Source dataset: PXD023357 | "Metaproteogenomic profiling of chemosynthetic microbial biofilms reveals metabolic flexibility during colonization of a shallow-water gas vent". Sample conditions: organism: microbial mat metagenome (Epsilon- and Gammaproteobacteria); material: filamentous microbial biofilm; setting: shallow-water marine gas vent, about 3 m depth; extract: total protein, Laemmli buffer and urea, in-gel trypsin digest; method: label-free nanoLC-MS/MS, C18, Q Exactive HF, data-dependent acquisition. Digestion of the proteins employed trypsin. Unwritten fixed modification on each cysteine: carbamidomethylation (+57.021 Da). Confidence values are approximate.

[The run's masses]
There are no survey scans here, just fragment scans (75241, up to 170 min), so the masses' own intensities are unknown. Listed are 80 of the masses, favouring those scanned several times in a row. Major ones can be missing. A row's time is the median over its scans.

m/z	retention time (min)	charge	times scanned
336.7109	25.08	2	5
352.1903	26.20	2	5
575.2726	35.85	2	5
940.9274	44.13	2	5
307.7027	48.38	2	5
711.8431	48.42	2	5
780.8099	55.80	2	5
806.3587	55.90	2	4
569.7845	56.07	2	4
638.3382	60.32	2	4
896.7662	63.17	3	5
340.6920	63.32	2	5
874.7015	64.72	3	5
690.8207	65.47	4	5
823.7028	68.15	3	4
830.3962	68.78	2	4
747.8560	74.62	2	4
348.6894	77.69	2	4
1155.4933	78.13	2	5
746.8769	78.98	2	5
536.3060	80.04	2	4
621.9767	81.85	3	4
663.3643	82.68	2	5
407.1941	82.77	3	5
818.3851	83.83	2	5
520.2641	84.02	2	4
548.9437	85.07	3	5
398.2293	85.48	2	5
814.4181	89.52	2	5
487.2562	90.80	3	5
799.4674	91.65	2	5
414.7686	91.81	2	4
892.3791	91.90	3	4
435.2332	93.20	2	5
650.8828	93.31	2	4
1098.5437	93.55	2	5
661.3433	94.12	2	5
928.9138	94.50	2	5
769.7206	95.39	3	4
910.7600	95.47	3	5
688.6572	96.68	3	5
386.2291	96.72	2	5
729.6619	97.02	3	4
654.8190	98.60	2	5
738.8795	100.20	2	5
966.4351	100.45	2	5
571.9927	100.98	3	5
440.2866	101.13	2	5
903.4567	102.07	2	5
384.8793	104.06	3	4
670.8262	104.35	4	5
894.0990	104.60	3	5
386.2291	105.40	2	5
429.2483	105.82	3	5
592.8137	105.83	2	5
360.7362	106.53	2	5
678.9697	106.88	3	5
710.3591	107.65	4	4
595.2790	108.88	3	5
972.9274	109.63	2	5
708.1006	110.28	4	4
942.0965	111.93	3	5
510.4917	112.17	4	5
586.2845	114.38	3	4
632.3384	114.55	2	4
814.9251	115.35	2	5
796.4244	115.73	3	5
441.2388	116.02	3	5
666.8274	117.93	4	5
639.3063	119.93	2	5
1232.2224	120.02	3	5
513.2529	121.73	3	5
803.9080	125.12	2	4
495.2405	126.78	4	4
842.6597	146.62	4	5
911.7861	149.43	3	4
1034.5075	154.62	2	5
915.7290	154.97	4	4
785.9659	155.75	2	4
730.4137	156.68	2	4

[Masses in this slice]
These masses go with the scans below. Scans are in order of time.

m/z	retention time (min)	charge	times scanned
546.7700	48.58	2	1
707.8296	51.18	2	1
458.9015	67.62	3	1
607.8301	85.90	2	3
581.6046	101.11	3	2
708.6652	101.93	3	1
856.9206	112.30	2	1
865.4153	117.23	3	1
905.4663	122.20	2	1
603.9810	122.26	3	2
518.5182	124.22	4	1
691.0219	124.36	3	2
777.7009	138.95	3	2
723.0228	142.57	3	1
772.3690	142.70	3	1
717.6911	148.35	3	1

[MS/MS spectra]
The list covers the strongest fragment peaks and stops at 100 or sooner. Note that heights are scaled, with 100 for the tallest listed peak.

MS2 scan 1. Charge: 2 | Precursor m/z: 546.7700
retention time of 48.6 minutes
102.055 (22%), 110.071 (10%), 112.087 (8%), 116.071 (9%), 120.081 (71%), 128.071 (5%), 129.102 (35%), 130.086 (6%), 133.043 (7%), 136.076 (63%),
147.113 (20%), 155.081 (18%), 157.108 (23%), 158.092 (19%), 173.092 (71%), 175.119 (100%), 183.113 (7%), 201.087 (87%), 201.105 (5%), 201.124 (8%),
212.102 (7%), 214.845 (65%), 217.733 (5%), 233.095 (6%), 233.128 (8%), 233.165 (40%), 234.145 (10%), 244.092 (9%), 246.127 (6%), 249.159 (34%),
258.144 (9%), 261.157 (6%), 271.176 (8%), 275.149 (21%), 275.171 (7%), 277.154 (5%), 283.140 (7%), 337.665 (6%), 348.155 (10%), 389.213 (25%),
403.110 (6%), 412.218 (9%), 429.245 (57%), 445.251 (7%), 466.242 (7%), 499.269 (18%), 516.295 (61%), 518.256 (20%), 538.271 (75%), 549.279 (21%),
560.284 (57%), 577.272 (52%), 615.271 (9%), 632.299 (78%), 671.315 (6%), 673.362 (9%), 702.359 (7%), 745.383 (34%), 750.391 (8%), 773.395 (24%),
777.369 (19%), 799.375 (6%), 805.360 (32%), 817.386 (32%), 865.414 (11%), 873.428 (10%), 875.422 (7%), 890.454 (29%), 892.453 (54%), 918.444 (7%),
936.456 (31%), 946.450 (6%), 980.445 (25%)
Match: AEFLNENQK, probability 0.99
Explained peaks:
147.113,y(1)
275.171,y(2)
389.213,y(3)
518.256,y(4)
632.299,y(5)
745.383,y(6)
892.453,y(7)
201.087,b(2)
348.155,b(3)
129.102,y(1)-H2O
130.086,y(1)-NH3
258.144,y(2)-NH3
615.271,y(5)-NH3
875.422,y(7)-NH3
173.092,a(2)
102.055,Imm-E
120.081,Imm-F

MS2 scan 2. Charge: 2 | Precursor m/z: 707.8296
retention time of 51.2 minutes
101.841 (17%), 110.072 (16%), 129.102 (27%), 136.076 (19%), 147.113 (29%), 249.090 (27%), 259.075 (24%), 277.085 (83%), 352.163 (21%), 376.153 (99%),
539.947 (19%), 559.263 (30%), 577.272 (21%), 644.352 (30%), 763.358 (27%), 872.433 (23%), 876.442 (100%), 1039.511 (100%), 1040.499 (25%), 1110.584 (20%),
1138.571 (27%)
Match: unidentified

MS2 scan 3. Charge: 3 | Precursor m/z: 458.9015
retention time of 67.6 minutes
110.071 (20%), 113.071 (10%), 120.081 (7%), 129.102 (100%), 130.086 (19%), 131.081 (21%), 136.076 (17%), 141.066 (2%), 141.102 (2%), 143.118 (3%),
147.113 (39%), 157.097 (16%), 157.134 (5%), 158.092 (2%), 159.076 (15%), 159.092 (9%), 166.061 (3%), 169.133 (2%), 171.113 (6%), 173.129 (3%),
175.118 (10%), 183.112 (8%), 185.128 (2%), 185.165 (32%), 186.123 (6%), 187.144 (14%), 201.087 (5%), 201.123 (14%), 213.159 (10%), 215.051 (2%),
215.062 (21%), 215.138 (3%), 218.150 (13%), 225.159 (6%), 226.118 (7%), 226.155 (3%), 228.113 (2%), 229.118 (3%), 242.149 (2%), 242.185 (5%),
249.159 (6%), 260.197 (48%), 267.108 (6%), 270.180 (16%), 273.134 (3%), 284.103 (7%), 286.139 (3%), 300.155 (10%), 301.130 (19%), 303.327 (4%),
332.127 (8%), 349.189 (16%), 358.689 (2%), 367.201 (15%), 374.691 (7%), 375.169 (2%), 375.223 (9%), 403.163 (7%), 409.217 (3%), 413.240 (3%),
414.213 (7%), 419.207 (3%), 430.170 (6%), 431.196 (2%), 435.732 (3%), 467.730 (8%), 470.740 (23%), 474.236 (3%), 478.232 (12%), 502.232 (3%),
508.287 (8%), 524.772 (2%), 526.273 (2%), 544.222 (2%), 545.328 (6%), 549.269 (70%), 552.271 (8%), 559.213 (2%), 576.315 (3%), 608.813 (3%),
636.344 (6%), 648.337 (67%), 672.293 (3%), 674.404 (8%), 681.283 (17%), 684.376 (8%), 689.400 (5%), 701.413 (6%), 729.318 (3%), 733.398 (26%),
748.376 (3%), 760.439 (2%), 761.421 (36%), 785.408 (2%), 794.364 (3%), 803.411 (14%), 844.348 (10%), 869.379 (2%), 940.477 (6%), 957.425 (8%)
Match: GTIYHED[Methyl]GIDIK, probability 0.60; else GTIYHE[Methyl]DGIDIK, probability 0.25
Explained peaks, assuming the first:
147.113,y(1)
260.197,y(2)
375.223,y(3)
545.328,y(5)
803.411,y(7)
940.477,y(8)
470.740,y(8)(2+)
552.271,y(9)(2+)
608.813,y(10)(2+)
159.076,b(2)
129.102,y(1)-H2O
130.086,y(1)-NH3
242.185,y(2)-H2O
785.408,y(7)-H2O
141.066,b(2)-H2O
869.379,b(8)-H2O
131.081,a(2)
286.139,GID internal
300.155,D[Methyl]GI internal
414.213,IYH internal
430.170,YHE internal
559.213,YHED[Methyl] internal
110.071,Imm-H
136.076,Imm-Y

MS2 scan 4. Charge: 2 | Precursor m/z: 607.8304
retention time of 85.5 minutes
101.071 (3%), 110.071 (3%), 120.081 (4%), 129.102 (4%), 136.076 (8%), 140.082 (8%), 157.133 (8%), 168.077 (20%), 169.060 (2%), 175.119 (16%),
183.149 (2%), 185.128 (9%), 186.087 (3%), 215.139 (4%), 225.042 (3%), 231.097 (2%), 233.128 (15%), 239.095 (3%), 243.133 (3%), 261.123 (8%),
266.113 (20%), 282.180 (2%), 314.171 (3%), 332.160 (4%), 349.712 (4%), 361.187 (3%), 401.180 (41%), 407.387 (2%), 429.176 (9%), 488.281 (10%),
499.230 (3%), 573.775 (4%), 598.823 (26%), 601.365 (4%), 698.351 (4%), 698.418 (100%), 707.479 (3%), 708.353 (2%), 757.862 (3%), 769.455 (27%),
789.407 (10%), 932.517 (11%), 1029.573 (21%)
Match: QGPYAPVAIE[Methyl]R, probability 0.45
Explained peaks:
175.119,y(1)
601.365,y(5)
698.418,y(6)
349.712,y(6)(2+)
769.455,y(7)
932.517,y(8)
1029.573,y(9)
186.087,b(2)
168.077,b(2)-H2O
169.060,b(2)-NH3
266.113,b(3)-NH3
429.176,b(4)-NH3
499.230,b(5)-H2O
101.071,a(1)
598.823,parent-H2O(2+)
157.133,AI-CO internal
185.128,AI internal
233.128,PY-CO internal
261.123,PY internal
332.160,PYA internal
136.076,Imm-Y

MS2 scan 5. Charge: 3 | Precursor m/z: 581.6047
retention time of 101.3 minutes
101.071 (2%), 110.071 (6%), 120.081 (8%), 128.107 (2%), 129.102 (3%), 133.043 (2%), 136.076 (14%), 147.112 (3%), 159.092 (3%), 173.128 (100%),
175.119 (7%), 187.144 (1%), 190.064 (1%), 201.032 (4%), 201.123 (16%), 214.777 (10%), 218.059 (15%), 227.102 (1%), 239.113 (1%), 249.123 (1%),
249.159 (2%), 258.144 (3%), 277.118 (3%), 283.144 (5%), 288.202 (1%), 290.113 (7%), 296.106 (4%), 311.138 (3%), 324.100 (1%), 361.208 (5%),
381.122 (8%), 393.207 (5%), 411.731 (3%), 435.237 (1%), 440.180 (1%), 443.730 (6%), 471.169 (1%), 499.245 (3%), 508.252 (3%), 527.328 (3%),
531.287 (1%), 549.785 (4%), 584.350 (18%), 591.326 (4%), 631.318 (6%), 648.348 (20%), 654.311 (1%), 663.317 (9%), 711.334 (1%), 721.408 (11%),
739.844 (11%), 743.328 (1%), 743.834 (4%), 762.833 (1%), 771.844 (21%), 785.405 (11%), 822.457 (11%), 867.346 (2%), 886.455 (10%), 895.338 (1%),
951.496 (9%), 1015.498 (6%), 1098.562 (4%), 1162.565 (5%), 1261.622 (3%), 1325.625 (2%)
Match: SLGCYFETHGGVM[Oxidation]IR, probability 0.99
Explained peaks:
175.119,y(1)
288.202,y(2)
435.237,y(3)
591.326,y(5)
648.348,y(6)
785.405,y(7)
393.207,y(7)(2+)
886.455,y(8)
443.730,y(8)(2+)
1015.498,y(9)
508.252,y(9)(2+)
1162.565,y(10)
1325.625,y(11)
663.317,y(11)(2+)
743.328,y(12)(2+)
771.844,y(13)(2+)
201.123,b(2)
258.144,b(3)
527.328,y(5)-CH4SO
584.350,y(6)-CH4SO
631.318,y(6)-NH3
721.408,y(7)-CH4SO
361.208,y(7)-CH4SO(2+)
822.457,y(8)-CH4SO
411.731,y(8)-CH4SO(2+)
951.496,y(9)-CH4SO
499.245,y(9)-H2O(2+)
1098.562,y(10)-CH4SO
1261.622,y(11)-CH4SO
654.311,y(11)-H2O(2+)
711.334,y(12)-CH4SO(2+)
739.844,y(13)-CH4SO(2+)
762.833,y(13)-H2O(2+)
173.128,a(2)
190.064,GC-CO internal
218.059,GC internal
239.113,TH internal
249.123,FE-CO internal
277.118,FE internal
283.144,YF-CO internal
296.106,CY-CO internal
311.138,YF internal
324.100,CY internal
381.122,GCY internal
440.180,YFE internal
471.169,CYF internal
110.071,Imm-H
120.081,Imm-F
133.043,Imm-C(cam)
136.076,Imm-Y

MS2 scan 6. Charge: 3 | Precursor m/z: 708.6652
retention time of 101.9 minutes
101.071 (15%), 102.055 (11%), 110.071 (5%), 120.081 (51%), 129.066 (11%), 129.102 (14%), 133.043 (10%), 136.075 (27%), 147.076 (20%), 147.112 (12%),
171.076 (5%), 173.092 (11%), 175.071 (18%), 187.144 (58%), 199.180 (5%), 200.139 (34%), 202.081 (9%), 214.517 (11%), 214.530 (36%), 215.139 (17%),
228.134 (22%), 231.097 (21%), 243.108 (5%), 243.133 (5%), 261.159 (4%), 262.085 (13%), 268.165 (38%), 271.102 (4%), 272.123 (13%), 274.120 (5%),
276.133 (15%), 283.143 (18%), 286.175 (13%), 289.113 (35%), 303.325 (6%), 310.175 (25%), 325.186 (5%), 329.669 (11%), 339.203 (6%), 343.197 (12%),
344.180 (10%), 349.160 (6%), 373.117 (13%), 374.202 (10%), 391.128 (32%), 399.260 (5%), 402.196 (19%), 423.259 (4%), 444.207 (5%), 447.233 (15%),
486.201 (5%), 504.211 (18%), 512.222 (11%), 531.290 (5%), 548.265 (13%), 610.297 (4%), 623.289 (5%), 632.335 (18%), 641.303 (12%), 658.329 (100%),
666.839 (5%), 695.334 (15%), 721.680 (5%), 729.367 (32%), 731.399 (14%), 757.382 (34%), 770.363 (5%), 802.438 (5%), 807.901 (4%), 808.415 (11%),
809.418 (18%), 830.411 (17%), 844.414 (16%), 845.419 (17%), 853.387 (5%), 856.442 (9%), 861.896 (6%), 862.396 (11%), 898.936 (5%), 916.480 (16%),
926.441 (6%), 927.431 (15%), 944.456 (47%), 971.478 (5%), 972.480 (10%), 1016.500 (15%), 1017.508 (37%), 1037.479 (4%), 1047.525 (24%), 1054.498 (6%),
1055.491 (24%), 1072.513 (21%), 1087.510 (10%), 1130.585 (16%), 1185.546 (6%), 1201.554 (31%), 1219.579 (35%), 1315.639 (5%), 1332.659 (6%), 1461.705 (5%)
Match: SSNLCTEIFQNTAPNHYK, probability 0.99
Explained peaks:
147.112,y(1)
310.175,y(2)
447.233,y(3)
658.329,y(5)
329.669,y(5)(2+)
729.367,y(6)
830.411,y(7)
944.456,y(8)
1072.513,y(9)
1219.579,y(10)
610.297,y(10)(2+)
1332.659,y(11)
666.839,y(11)(2+)
1461.705,y(12)
861.896,y(14)(2+)
175.071,b(2)
289.113,b(3)
402.196,b(4)
129.102,y(1)-H2O
641.303,y(5)-NH3
926.441,y(8)-H2O
927.431,y(8)-NH3
1054.498,y(9)-H2O
1055.491,y(9)-NH3
1315.639,y(11)-NH3
853.387,y(14)-NH3(2+)
271.102,b(3)-H2O
147.076,a(2)
374.202,a(4)
173.092,TA internal
200.139,NL-CO internal
202.081,SN internal
215.139,EI-CO internal
228.134,NL internal
231.097,TE internal
243.108,QN internal
243.133,EI internal
261.159,IF internal
262.085,CT internal
274.120,LC internal
276.133,FQ internal
344.180,TEI internal
349.160,PNH internal
373.117,CTE-H2O internal
391.128,CTE internal
504.211,LCTE internal
512.222,PNHY internal
101.071,Imm-Q
102.055,Imm-E
110.071,Imm-H
120.081,Imm-F
133.043,Imm-C(cam)
136.075,Imm-Y
862.396,y(14)(2+) 13C

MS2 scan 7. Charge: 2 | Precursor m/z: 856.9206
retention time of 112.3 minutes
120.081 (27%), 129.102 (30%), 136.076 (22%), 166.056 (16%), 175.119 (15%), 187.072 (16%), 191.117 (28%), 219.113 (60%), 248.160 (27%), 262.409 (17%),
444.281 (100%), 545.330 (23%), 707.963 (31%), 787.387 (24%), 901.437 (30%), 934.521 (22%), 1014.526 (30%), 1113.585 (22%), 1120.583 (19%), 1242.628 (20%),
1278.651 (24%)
Match: FATDGTGEFEITPVTK, probability 0.90
Explained peaks:
248.160,y(2)
444.281,y(4)
545.330,y(5)
934.521,y(8)
1120.583,y(10)
1278.651,y(12)
219.113,b(2)
129.102,y(1)-H2O
191.117,a(2)
187.072,GE internal
120.081,Imm-F

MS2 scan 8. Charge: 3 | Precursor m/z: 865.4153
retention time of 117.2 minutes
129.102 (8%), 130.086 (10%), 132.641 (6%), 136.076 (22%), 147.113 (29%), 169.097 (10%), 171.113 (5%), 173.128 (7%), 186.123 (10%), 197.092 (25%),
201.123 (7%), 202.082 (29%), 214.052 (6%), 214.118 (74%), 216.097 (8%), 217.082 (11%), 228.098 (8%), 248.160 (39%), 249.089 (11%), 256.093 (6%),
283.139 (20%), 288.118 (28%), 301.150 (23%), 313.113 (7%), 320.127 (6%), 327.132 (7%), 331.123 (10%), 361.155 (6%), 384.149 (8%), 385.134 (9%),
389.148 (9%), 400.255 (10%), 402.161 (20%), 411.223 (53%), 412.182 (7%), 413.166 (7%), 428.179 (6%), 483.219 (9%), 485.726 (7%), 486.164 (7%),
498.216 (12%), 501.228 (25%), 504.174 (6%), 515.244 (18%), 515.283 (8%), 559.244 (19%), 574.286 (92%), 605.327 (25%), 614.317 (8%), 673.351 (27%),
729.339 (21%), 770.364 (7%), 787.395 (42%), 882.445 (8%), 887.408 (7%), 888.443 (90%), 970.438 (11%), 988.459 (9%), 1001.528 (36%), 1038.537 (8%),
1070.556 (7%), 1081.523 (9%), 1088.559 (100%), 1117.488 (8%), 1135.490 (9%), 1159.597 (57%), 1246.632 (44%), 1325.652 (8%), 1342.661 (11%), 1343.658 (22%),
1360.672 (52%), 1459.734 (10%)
Match: unknown

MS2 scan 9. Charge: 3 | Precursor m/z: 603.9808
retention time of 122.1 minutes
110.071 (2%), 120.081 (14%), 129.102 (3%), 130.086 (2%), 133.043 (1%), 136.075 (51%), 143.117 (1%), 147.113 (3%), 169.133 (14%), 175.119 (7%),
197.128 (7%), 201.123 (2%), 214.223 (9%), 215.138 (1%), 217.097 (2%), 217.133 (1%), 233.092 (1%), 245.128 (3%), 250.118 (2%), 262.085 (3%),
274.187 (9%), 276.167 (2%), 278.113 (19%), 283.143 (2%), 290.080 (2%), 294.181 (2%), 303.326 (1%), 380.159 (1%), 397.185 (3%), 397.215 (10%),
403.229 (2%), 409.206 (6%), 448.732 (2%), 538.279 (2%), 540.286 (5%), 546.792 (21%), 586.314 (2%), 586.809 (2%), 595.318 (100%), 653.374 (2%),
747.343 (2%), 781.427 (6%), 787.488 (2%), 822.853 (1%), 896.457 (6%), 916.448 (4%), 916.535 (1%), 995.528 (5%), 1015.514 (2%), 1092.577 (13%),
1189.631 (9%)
Match: GGYFPVPPVDQLHEVR, probability 0.99
Explained peaks:
175.119,y(1)
274.187,y(2)
403.229,y(3)
540.286,y(4)
653.374,y(5)
781.427,y(6)
896.457,y(7)
448.732,y(7)(2+)
995.528,y(8)
1092.577,y(9)
546.792,y(9)(2+)
1189.631,y(10)
595.318,y(10)(2+)
278.113,b(3)
538.279,y(9)-NH3(2+)
586.314,y(10)-H2O(2+)
586.809,y(10)-NH3(2+)
250.118,a(3)
169.133,PV-CO internal
197.128,PV internal
217.133,FP-CO internal
245.128,FP internal
294.181,PVP internal
409.206,PPVD internal
110.071,Imm-H
120.081,Imm-F
136.075,Imm-Y

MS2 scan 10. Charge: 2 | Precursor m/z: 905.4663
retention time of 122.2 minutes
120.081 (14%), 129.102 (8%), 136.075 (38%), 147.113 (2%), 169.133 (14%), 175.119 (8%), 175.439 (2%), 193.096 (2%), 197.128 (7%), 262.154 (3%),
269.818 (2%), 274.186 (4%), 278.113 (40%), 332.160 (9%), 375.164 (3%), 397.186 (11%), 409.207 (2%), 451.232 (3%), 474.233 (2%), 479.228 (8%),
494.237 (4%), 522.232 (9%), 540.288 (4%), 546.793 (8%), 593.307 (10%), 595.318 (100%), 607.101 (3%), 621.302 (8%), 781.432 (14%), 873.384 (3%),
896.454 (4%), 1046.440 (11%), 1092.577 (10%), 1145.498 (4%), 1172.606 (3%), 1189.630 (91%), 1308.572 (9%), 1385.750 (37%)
The same neutral mass as scan 9, at another charge and at about the same time. Shared peaks include scan 9's y(2), y(4), y(6), y(7), y(9), y(9)(2+), y(10) and y(10)(2+).
Match: GGYFPVPPVDQLHEVR, probability 0.99
Explained peaks:
175.119,y(1)
274.186,y(2)
540.288,y(4)
781.432,y(6)
896.454,y(7)
1092.577,y(9)
546.793,y(9)(2+)
1189.630,y(10)
595.318,y(10)(2+)
1385.750,y(12)
278.113,b(3)
522.232,b(5)
621.302,b(6)
1172.606,y(10)-NH3
494.237,a(5)
593.307,a(6)
169.133,PV-CO internal
197.128,PV internal
409.207,PPVD internal
120.081,Imm-F
136.075,Imm-Y

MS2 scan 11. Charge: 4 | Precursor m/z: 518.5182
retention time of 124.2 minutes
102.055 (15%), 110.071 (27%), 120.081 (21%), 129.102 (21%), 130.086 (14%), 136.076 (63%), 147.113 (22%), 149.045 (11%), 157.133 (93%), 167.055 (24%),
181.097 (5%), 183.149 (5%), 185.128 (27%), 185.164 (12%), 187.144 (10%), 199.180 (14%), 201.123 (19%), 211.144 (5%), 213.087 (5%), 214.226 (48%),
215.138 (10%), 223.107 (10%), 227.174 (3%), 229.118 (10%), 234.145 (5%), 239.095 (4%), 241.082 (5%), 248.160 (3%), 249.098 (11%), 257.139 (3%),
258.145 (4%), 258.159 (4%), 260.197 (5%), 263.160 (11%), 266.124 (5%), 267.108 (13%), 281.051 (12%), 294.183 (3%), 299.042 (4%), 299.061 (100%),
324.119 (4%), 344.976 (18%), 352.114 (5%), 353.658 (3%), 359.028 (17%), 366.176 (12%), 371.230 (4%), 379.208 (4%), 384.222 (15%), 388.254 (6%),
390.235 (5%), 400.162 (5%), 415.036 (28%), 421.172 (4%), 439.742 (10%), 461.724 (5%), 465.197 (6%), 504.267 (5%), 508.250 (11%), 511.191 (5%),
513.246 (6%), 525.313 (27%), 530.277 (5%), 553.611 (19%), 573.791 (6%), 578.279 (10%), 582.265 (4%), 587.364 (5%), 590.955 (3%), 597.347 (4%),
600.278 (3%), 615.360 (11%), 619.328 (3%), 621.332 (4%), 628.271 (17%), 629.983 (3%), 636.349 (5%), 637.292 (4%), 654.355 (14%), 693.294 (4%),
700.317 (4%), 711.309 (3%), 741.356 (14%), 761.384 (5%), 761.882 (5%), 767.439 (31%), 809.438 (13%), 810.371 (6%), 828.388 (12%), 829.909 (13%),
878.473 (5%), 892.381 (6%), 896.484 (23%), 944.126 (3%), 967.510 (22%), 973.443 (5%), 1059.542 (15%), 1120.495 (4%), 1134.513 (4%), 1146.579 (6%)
Match: ALVEHFDISYELEHQIK, probability 0.99
Explained peaks:
147.113,y(1)
260.197,y(2)
388.254,y(3)
525.313,y(4)
263.160,y(4)(2+)
654.355,y(5)
767.439,y(6)
384.222,y(6)(2+)
896.484,y(7)
1059.542,y(8)
530.277,y(8)(2+)
1146.579,y(9)
573.791,y(9)(2+)
761.384,y(12)(2+)
829.909,y(13)(2+)
553.611,y(13)(3+)
185.128,b(2)
129.102,y(1)-H2O
130.086,y(1)-NH3
371.230,y(3)-NH3
636.349,y(5)-H2O
878.473,y(7)-H2O
439.742,y(7)-H2O(2+)
621.332,y(10)-H2O(2+)
157.133,a(2)
201.123,IS internal
229.118,VE internal
249.098,EH-H2O internal
266.124,HQ internal
267.108,EH internal
366.176,VEH internal
379.208,HQI internal
400.162,HFD internal
508.250,LEHQ internal
513.246,VEHF internal
102.055,Imm-E
110.071,Imm-H
120.081,Imm-F
136.076,Imm-Y
761.882,y(12)(2+) 13C

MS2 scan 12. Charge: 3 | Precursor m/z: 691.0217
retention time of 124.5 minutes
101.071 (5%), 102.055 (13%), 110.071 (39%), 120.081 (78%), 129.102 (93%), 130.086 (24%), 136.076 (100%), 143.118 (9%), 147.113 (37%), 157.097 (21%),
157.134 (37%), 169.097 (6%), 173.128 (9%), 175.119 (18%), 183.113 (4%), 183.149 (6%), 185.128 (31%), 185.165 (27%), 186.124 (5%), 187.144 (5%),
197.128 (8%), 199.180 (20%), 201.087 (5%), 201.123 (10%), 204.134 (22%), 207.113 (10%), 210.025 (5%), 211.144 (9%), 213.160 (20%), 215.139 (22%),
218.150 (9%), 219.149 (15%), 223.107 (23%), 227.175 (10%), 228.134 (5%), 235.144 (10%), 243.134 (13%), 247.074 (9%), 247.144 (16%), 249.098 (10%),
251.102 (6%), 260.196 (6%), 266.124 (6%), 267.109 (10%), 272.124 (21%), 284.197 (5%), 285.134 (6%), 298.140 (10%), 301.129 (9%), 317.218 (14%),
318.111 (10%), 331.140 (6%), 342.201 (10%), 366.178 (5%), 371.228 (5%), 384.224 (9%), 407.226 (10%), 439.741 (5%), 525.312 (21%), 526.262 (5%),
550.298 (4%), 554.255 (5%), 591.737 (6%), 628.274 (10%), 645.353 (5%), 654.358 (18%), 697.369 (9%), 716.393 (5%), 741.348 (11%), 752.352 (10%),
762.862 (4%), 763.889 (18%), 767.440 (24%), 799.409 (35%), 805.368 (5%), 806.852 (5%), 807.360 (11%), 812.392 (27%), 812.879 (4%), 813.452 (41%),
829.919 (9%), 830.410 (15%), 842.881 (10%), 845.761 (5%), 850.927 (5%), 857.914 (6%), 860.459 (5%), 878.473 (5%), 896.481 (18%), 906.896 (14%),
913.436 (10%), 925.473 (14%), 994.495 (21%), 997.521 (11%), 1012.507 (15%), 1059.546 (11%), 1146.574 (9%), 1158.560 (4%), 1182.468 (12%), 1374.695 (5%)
Same neutral mass as scan 11, at another charge and at about the same time. The peaks in common include scan 11's y(4), y(5), y(6), y(6)(2+), y(7), y(8), y(9) and y(13)(2+).
Match: ALVEHFDISYELEHQIK, probability 0.99
Explained peaks:
147.113,y(1)
260.196,y(2)
525.312,y(4)
654.358,y(5)
767.440,y(6)
384.224,y(6)(2+)
896.481,y(7)
1059.546,y(8)
1146.574,y(9)
1374.695,y(11)
829.919,y(13)(2+)
185.128,b(2)
284.197,b(3)
550.298,b(5)
697.369,b(6)
812.392,b(7)
925.473,b(8)
1012.507,b(9)
129.102,y(1)-H2O
130.086,y(1)-NH3
371.228,y(3)-NH3
878.473,y(7)-H2O
439.741,y(7)-H2O(2+)
994.495,b(9)-H2O
157.134,a(2)
173.128,IS-CO internal
183.113,IS-H2O internal
185.165,LV-CO internal
201.123,IS internal
213.160,LV internal
215.139,EL-CO internal
223.107,SY-CO internal
243.134,EL internal
249.098,EH-H2O internal
251.102,SY internal
266.124,HQ internal
267.109,EH internal
285.134,HF internal
342.201,LVE internal
366.178,VEH internal
101.071,Imm-Q
102.055,Imm-E
110.071,Imm-H
120.081,Imm-F
136.076,Imm-Y

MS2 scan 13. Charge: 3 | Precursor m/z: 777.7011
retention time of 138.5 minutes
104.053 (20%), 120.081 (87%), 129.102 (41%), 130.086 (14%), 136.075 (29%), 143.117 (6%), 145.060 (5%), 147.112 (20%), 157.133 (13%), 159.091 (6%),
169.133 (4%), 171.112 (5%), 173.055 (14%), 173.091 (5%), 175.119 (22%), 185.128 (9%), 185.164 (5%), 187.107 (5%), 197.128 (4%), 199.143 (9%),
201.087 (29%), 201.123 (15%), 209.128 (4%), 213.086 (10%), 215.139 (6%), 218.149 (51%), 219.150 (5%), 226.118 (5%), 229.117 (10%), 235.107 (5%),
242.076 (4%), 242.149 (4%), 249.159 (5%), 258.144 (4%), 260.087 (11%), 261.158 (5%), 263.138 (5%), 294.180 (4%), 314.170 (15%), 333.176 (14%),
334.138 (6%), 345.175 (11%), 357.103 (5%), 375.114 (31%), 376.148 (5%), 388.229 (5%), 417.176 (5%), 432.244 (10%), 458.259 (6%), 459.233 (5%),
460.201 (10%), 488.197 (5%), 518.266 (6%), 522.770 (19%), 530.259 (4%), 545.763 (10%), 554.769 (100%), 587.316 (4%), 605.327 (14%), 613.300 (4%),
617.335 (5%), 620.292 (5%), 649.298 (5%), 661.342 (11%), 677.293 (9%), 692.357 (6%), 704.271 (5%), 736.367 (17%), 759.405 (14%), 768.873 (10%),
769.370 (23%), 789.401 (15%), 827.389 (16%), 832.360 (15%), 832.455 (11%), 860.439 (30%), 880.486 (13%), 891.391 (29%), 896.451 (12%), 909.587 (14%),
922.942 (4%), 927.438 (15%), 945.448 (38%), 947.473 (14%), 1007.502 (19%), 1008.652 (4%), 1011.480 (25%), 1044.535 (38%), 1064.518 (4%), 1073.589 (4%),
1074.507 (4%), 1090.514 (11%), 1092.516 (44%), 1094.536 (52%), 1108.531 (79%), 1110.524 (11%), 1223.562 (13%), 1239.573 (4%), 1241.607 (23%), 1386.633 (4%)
Match: DGSDITDKLFMPN[Deamidated]GFM[Oxidation]IVDAK, probability 0.99
Explained peaks:
147.112,y(1)
218.149,y(2)
333.176,y(3)
432.244,y(4)
692.357,y(6)
896.451,y(8)
1011.480,y(9)
1108.531,y(10)
554.769,y(10)(2+)
1239.573,y(11)
620.292,y(11)(2+)
1386.633,y(12)
173.055,b(2)
260.087,b(3)
375.114,b(4)
488.197,b(5)
704.271,b(7)
832.360,b(8)
945.448,b(9)
1092.516,b(10)
1223.562,b(11)
129.102,y(1)-H2O
130.086,y(1)-NH3
201.123,y(2)-NH3
832.455,y(8)-CH4SO
1044.535,y(10)-CH4SO
1090.514,y(10)-H2O
522.770,y(10)-CH4SO(2+)
545.763,y(10)-H2O(2+)
242.076,b(3)-H2O
357.103,b(4)-H2O
927.438,b(9)-H2O
1074.507,b(10)-H2O
145.060,a(2)
460.201,a(5)
1064.518,a(10)
197.128,IT-H2O internal
213.086,PN[Deamidated] internal
215.139,IT internal
229.117,DI internal
261.158,LF internal
345.175,TDK internal
417.176,PN[Deamidated]GF internal
458.259,ITDK internal
677.293,PN[Deamidated]GFM[Oxidation]I internal
104.053,Imm-M
120.081,Imm-F

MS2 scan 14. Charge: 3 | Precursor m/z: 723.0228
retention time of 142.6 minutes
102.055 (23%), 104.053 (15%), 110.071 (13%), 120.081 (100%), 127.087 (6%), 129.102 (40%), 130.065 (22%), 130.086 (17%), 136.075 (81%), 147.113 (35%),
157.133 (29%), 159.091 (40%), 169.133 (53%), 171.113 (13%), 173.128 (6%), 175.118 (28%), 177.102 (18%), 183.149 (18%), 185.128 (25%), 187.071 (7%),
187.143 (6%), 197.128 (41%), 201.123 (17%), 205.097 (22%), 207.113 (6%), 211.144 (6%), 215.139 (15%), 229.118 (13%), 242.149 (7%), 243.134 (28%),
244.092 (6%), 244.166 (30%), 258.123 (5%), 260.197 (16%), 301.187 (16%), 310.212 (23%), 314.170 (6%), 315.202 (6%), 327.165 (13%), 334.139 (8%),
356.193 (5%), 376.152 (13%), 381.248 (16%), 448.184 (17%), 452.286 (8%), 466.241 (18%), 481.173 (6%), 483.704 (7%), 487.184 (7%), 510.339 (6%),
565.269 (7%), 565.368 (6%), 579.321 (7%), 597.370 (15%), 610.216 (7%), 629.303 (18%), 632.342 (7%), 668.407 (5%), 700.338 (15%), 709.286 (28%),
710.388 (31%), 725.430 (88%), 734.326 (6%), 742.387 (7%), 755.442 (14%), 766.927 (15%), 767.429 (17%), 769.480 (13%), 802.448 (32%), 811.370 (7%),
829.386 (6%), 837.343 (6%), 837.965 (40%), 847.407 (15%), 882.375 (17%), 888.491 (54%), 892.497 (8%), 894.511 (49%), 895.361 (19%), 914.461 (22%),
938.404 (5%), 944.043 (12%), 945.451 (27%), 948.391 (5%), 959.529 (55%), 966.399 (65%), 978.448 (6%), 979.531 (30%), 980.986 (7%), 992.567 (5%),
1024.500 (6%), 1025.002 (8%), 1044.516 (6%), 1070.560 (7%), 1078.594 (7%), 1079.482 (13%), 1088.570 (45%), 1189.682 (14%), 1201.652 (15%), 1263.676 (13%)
Match: FGEM[Oxidation]EVWALEAYGASHILK, probability 0.99
Explained peaks:
147.113,y(1)
260.197,y(2)
187.143,y(3)(2+)
510.339,y(4)
597.370,y(5)
668.407,y(6)
725.430,y(7)
888.491,y(8)
959.529,y(9)
1088.570,y(10)
1201.652,y(11)
205.097,b(2)
334.139,b(3)
481.173,b(4)
610.216,b(5)
709.286,b(6)
895.361,b(7)
966.399,b(8)
1079.482,b(9)
129.102,y(1)-H2O
130.086,y(1)-NH3
1070.560,y(10)-H2O
948.391,b(8)-H2O
177.102,a(2)
938.404,a(8)
157.133,AL-CO internal
185.128,AL internal
187.071,GE internal
201.123,EV-CO internal
215.139,LE-CO internal
229.118,EV internal
243.134,LE internal
258.123,WA internal
314.170,ALE internal
376.152,M[Oxidation]EV internal
102.055,Imm-E
104.053,Imm-M
110.071,Imm-H
120.081,Imm-F
136.075,Imm-Y
159.091,Imm-W

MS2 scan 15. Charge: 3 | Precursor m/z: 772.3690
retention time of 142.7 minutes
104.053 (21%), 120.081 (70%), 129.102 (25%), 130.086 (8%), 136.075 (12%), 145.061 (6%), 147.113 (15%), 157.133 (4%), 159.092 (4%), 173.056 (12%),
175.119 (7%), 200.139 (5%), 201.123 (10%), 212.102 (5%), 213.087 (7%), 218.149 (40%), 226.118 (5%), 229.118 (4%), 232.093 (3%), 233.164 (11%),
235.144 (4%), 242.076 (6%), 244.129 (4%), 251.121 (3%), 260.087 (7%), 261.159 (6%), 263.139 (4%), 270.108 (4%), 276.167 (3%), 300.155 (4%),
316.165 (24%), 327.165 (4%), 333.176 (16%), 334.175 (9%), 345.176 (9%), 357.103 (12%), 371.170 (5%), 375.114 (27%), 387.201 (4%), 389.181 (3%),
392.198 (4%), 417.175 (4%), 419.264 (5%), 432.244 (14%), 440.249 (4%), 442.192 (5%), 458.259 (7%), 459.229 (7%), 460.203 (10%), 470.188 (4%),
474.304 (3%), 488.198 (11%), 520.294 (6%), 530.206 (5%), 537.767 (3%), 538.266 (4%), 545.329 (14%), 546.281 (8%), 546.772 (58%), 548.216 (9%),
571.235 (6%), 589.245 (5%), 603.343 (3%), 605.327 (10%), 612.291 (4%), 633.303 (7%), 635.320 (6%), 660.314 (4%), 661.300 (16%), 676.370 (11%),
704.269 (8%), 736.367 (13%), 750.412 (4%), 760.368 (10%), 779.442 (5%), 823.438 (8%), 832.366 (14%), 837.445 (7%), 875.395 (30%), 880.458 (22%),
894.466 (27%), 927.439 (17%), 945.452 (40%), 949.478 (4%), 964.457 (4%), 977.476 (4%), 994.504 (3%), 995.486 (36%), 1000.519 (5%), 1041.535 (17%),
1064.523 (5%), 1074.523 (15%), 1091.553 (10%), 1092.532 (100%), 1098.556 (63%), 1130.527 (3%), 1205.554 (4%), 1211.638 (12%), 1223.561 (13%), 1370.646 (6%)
Against scan 13, this peptide measures about 16.00 Da lighter. The peaks in common include scan 13's b(7), b(8), b(9), b(11), y(1), y(2), y(3) and y(4). Moved by the same mass: that scan's y(6) to 676.370, y(8) to 880.458, y(9) to 995.486, y(12) to 1370.646.
Match: DGSDITDKLFMPN[Deamidated]GFMIVDAK, probability 0.90
Explained peaks:
147.113,y(1)
218.149,y(2)
333.176,y(3)
432.244,y(4)
545.329,y(5)
676.370,y(6)
823.438,y(7)
880.458,y(8)
995.486,y(9)
1370.646,y(12)
173.056,b(2)
260.087,b(3)
375.114,b(4)
488.198,b(5)
589.245,b(6)
704.269,b(7)
832.366,b(8)
945.452,b(9)
1223.561,b(11)
129.102,y(1)-H2O
130.086,y(1)-NH3
200.139,y(2)-H2O
201.123,y(2)-NH3
977.476,y(9)-H2O
242.076,b(3)-H2O
357.103,b(4)-H2O
470.188,b(5)-H2O
571.235,b(6)-H2O
927.439,b(9)-H2O
1205.554,b(11)-H2O
145.061,a(2)
232.093,a(3)
460.203,a(5)
213.087,PN[Deamidated] internal
229.118,DI internal
233.164,LF-CO internal
244.129,DK internal
261.159,LF internal
270.108,PN[Deamidated]G internal
327.165,TDK-H2O internal
345.176,TDK internal
392.198,LFM internal
417.175,PN[Deamidated]GF internal
458.259,ITDK internal
459.229,MIVD internal
520.294,KLFM internal
548.216,PN[Deamidated]GFM internal
661.300,PN[Deamidated]GFMI internal
104.053,Imm-M
120.081,Imm-F

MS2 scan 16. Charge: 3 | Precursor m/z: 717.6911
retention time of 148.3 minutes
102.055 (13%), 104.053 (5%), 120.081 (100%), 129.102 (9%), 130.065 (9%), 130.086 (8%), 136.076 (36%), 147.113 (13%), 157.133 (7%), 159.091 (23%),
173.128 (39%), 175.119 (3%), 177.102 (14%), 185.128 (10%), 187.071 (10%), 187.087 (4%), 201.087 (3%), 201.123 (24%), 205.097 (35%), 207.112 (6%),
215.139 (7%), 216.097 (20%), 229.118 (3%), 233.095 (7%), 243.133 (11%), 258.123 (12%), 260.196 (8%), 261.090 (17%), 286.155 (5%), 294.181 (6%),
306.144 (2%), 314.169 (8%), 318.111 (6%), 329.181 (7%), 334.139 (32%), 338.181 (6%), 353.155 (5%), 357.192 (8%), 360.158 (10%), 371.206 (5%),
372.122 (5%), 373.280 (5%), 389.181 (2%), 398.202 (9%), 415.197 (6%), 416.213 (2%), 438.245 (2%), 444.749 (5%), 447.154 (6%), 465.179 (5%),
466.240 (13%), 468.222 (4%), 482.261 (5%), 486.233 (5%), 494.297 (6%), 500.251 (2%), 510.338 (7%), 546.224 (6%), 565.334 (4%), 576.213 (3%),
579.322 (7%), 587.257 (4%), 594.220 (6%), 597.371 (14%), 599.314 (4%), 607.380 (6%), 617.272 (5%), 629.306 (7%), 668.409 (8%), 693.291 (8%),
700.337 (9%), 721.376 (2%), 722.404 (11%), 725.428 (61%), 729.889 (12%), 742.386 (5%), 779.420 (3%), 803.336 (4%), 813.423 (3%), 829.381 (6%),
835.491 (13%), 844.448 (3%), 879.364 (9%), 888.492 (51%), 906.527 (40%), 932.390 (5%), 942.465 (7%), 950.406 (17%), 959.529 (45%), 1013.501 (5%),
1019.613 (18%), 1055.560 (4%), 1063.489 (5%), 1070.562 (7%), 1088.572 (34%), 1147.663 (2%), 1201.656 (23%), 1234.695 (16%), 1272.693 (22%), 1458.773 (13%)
Against scan 14, this peptide measures about 16.00 Da lighter. Shared peaks include that scan's y(4), y(5), y(6), y(7), y(8), y(9), y(10) and y(11). Shifted by that mass: that scan's b(4) to 465.179, b(5) to 594.220, b(6) to 693.291, b(7) to 879.364, b(8) to 950.406.
Match: FGEMEVWALEAYGASHILK, probability 0.99
Explained peaks:
147.113,y(1)
260.196,y(2)
373.280,y(3)
510.338,y(4)
597.371,y(5)
668.409,y(6)
725.428,y(7)
888.492,y(8)
444.749,y(8)(2+)
959.529,y(9)
1088.572,y(10)
1201.656,y(11)
1272.693,y(12)
1458.773,y(13)
729.889,y(13)(2+)
779.420,y(14)(2+)
205.097,b(2)
334.139,b(3)
465.179,b(4)
594.220,b(5)
693.291,b(6)
879.364,b(7)
950.406,b(8)
1063.489,b(9)
129.102,y(1)-H2O
130.086,y(1)-NH3
1070.562,y(10)-H2O
721.376,y(13)-NH3(2+)
187.087,b(2)-H2O
576.213,b(5)-H2O
932.390,b(8)-H2O
177.102,a(2)
306.144,a(3)
157.133,AL-CO internal
185.128,AL internal
187.071,GE internal
201.087,EA internal
201.123,EV-CO internal
215.139,LE-CO internal
216.097,GAS internal
229.118,EV internal
233.095,EM-CO internal
243.133,LE internal
258.123,WA internal
261.090,EM internal
286.155,VW internal
314.169,ALE internal
318.111,GEM internal
338.181,SHI internal
353.155,GASH internal
357.192,VWA internal
360.158,MEV internal
371.206,WAL internal
415.197,EVW internal
447.154,GEME internal
486.233,EVWA internal
500.251,WALE internal
102.055,Imm-E
104.053,Imm-M
120.081,Imm-F
136.076,Imm-Y
159.091,Imm-W

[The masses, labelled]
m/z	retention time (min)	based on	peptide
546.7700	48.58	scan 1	AEFLNENQK
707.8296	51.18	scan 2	not assigned
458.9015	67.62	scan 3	GTIYHED[Methyl]GIDIK (site uncertain)
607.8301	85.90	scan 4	QGPYAPVAIE[Methyl]R (only a guess)
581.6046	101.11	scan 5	SLGCYFETHGGVM[Oxidation]IR
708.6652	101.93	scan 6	SSNLCTEIFQNTAPNHYK
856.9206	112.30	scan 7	FATDGTGEFEITPVTK
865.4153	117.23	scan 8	not assigned
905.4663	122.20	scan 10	GGYFPVPPVDQLHEVR
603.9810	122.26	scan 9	GGYFPVPPVDQLHEVR
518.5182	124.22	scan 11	ALVEHFDISYELEHQIK
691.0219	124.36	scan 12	ALVEHFDISYELEHQIK
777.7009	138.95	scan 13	DGSDITDKLFMPN[Deamidated]GFM[Oxidation]IVDAK
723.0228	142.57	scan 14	FGEM[Oxidation]EVWALEAYGASHILK
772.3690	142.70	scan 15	DGSDITDKLFMPN[Deamidated]GFMIVDAK
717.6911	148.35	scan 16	FGEMEVWALEAYGASHILK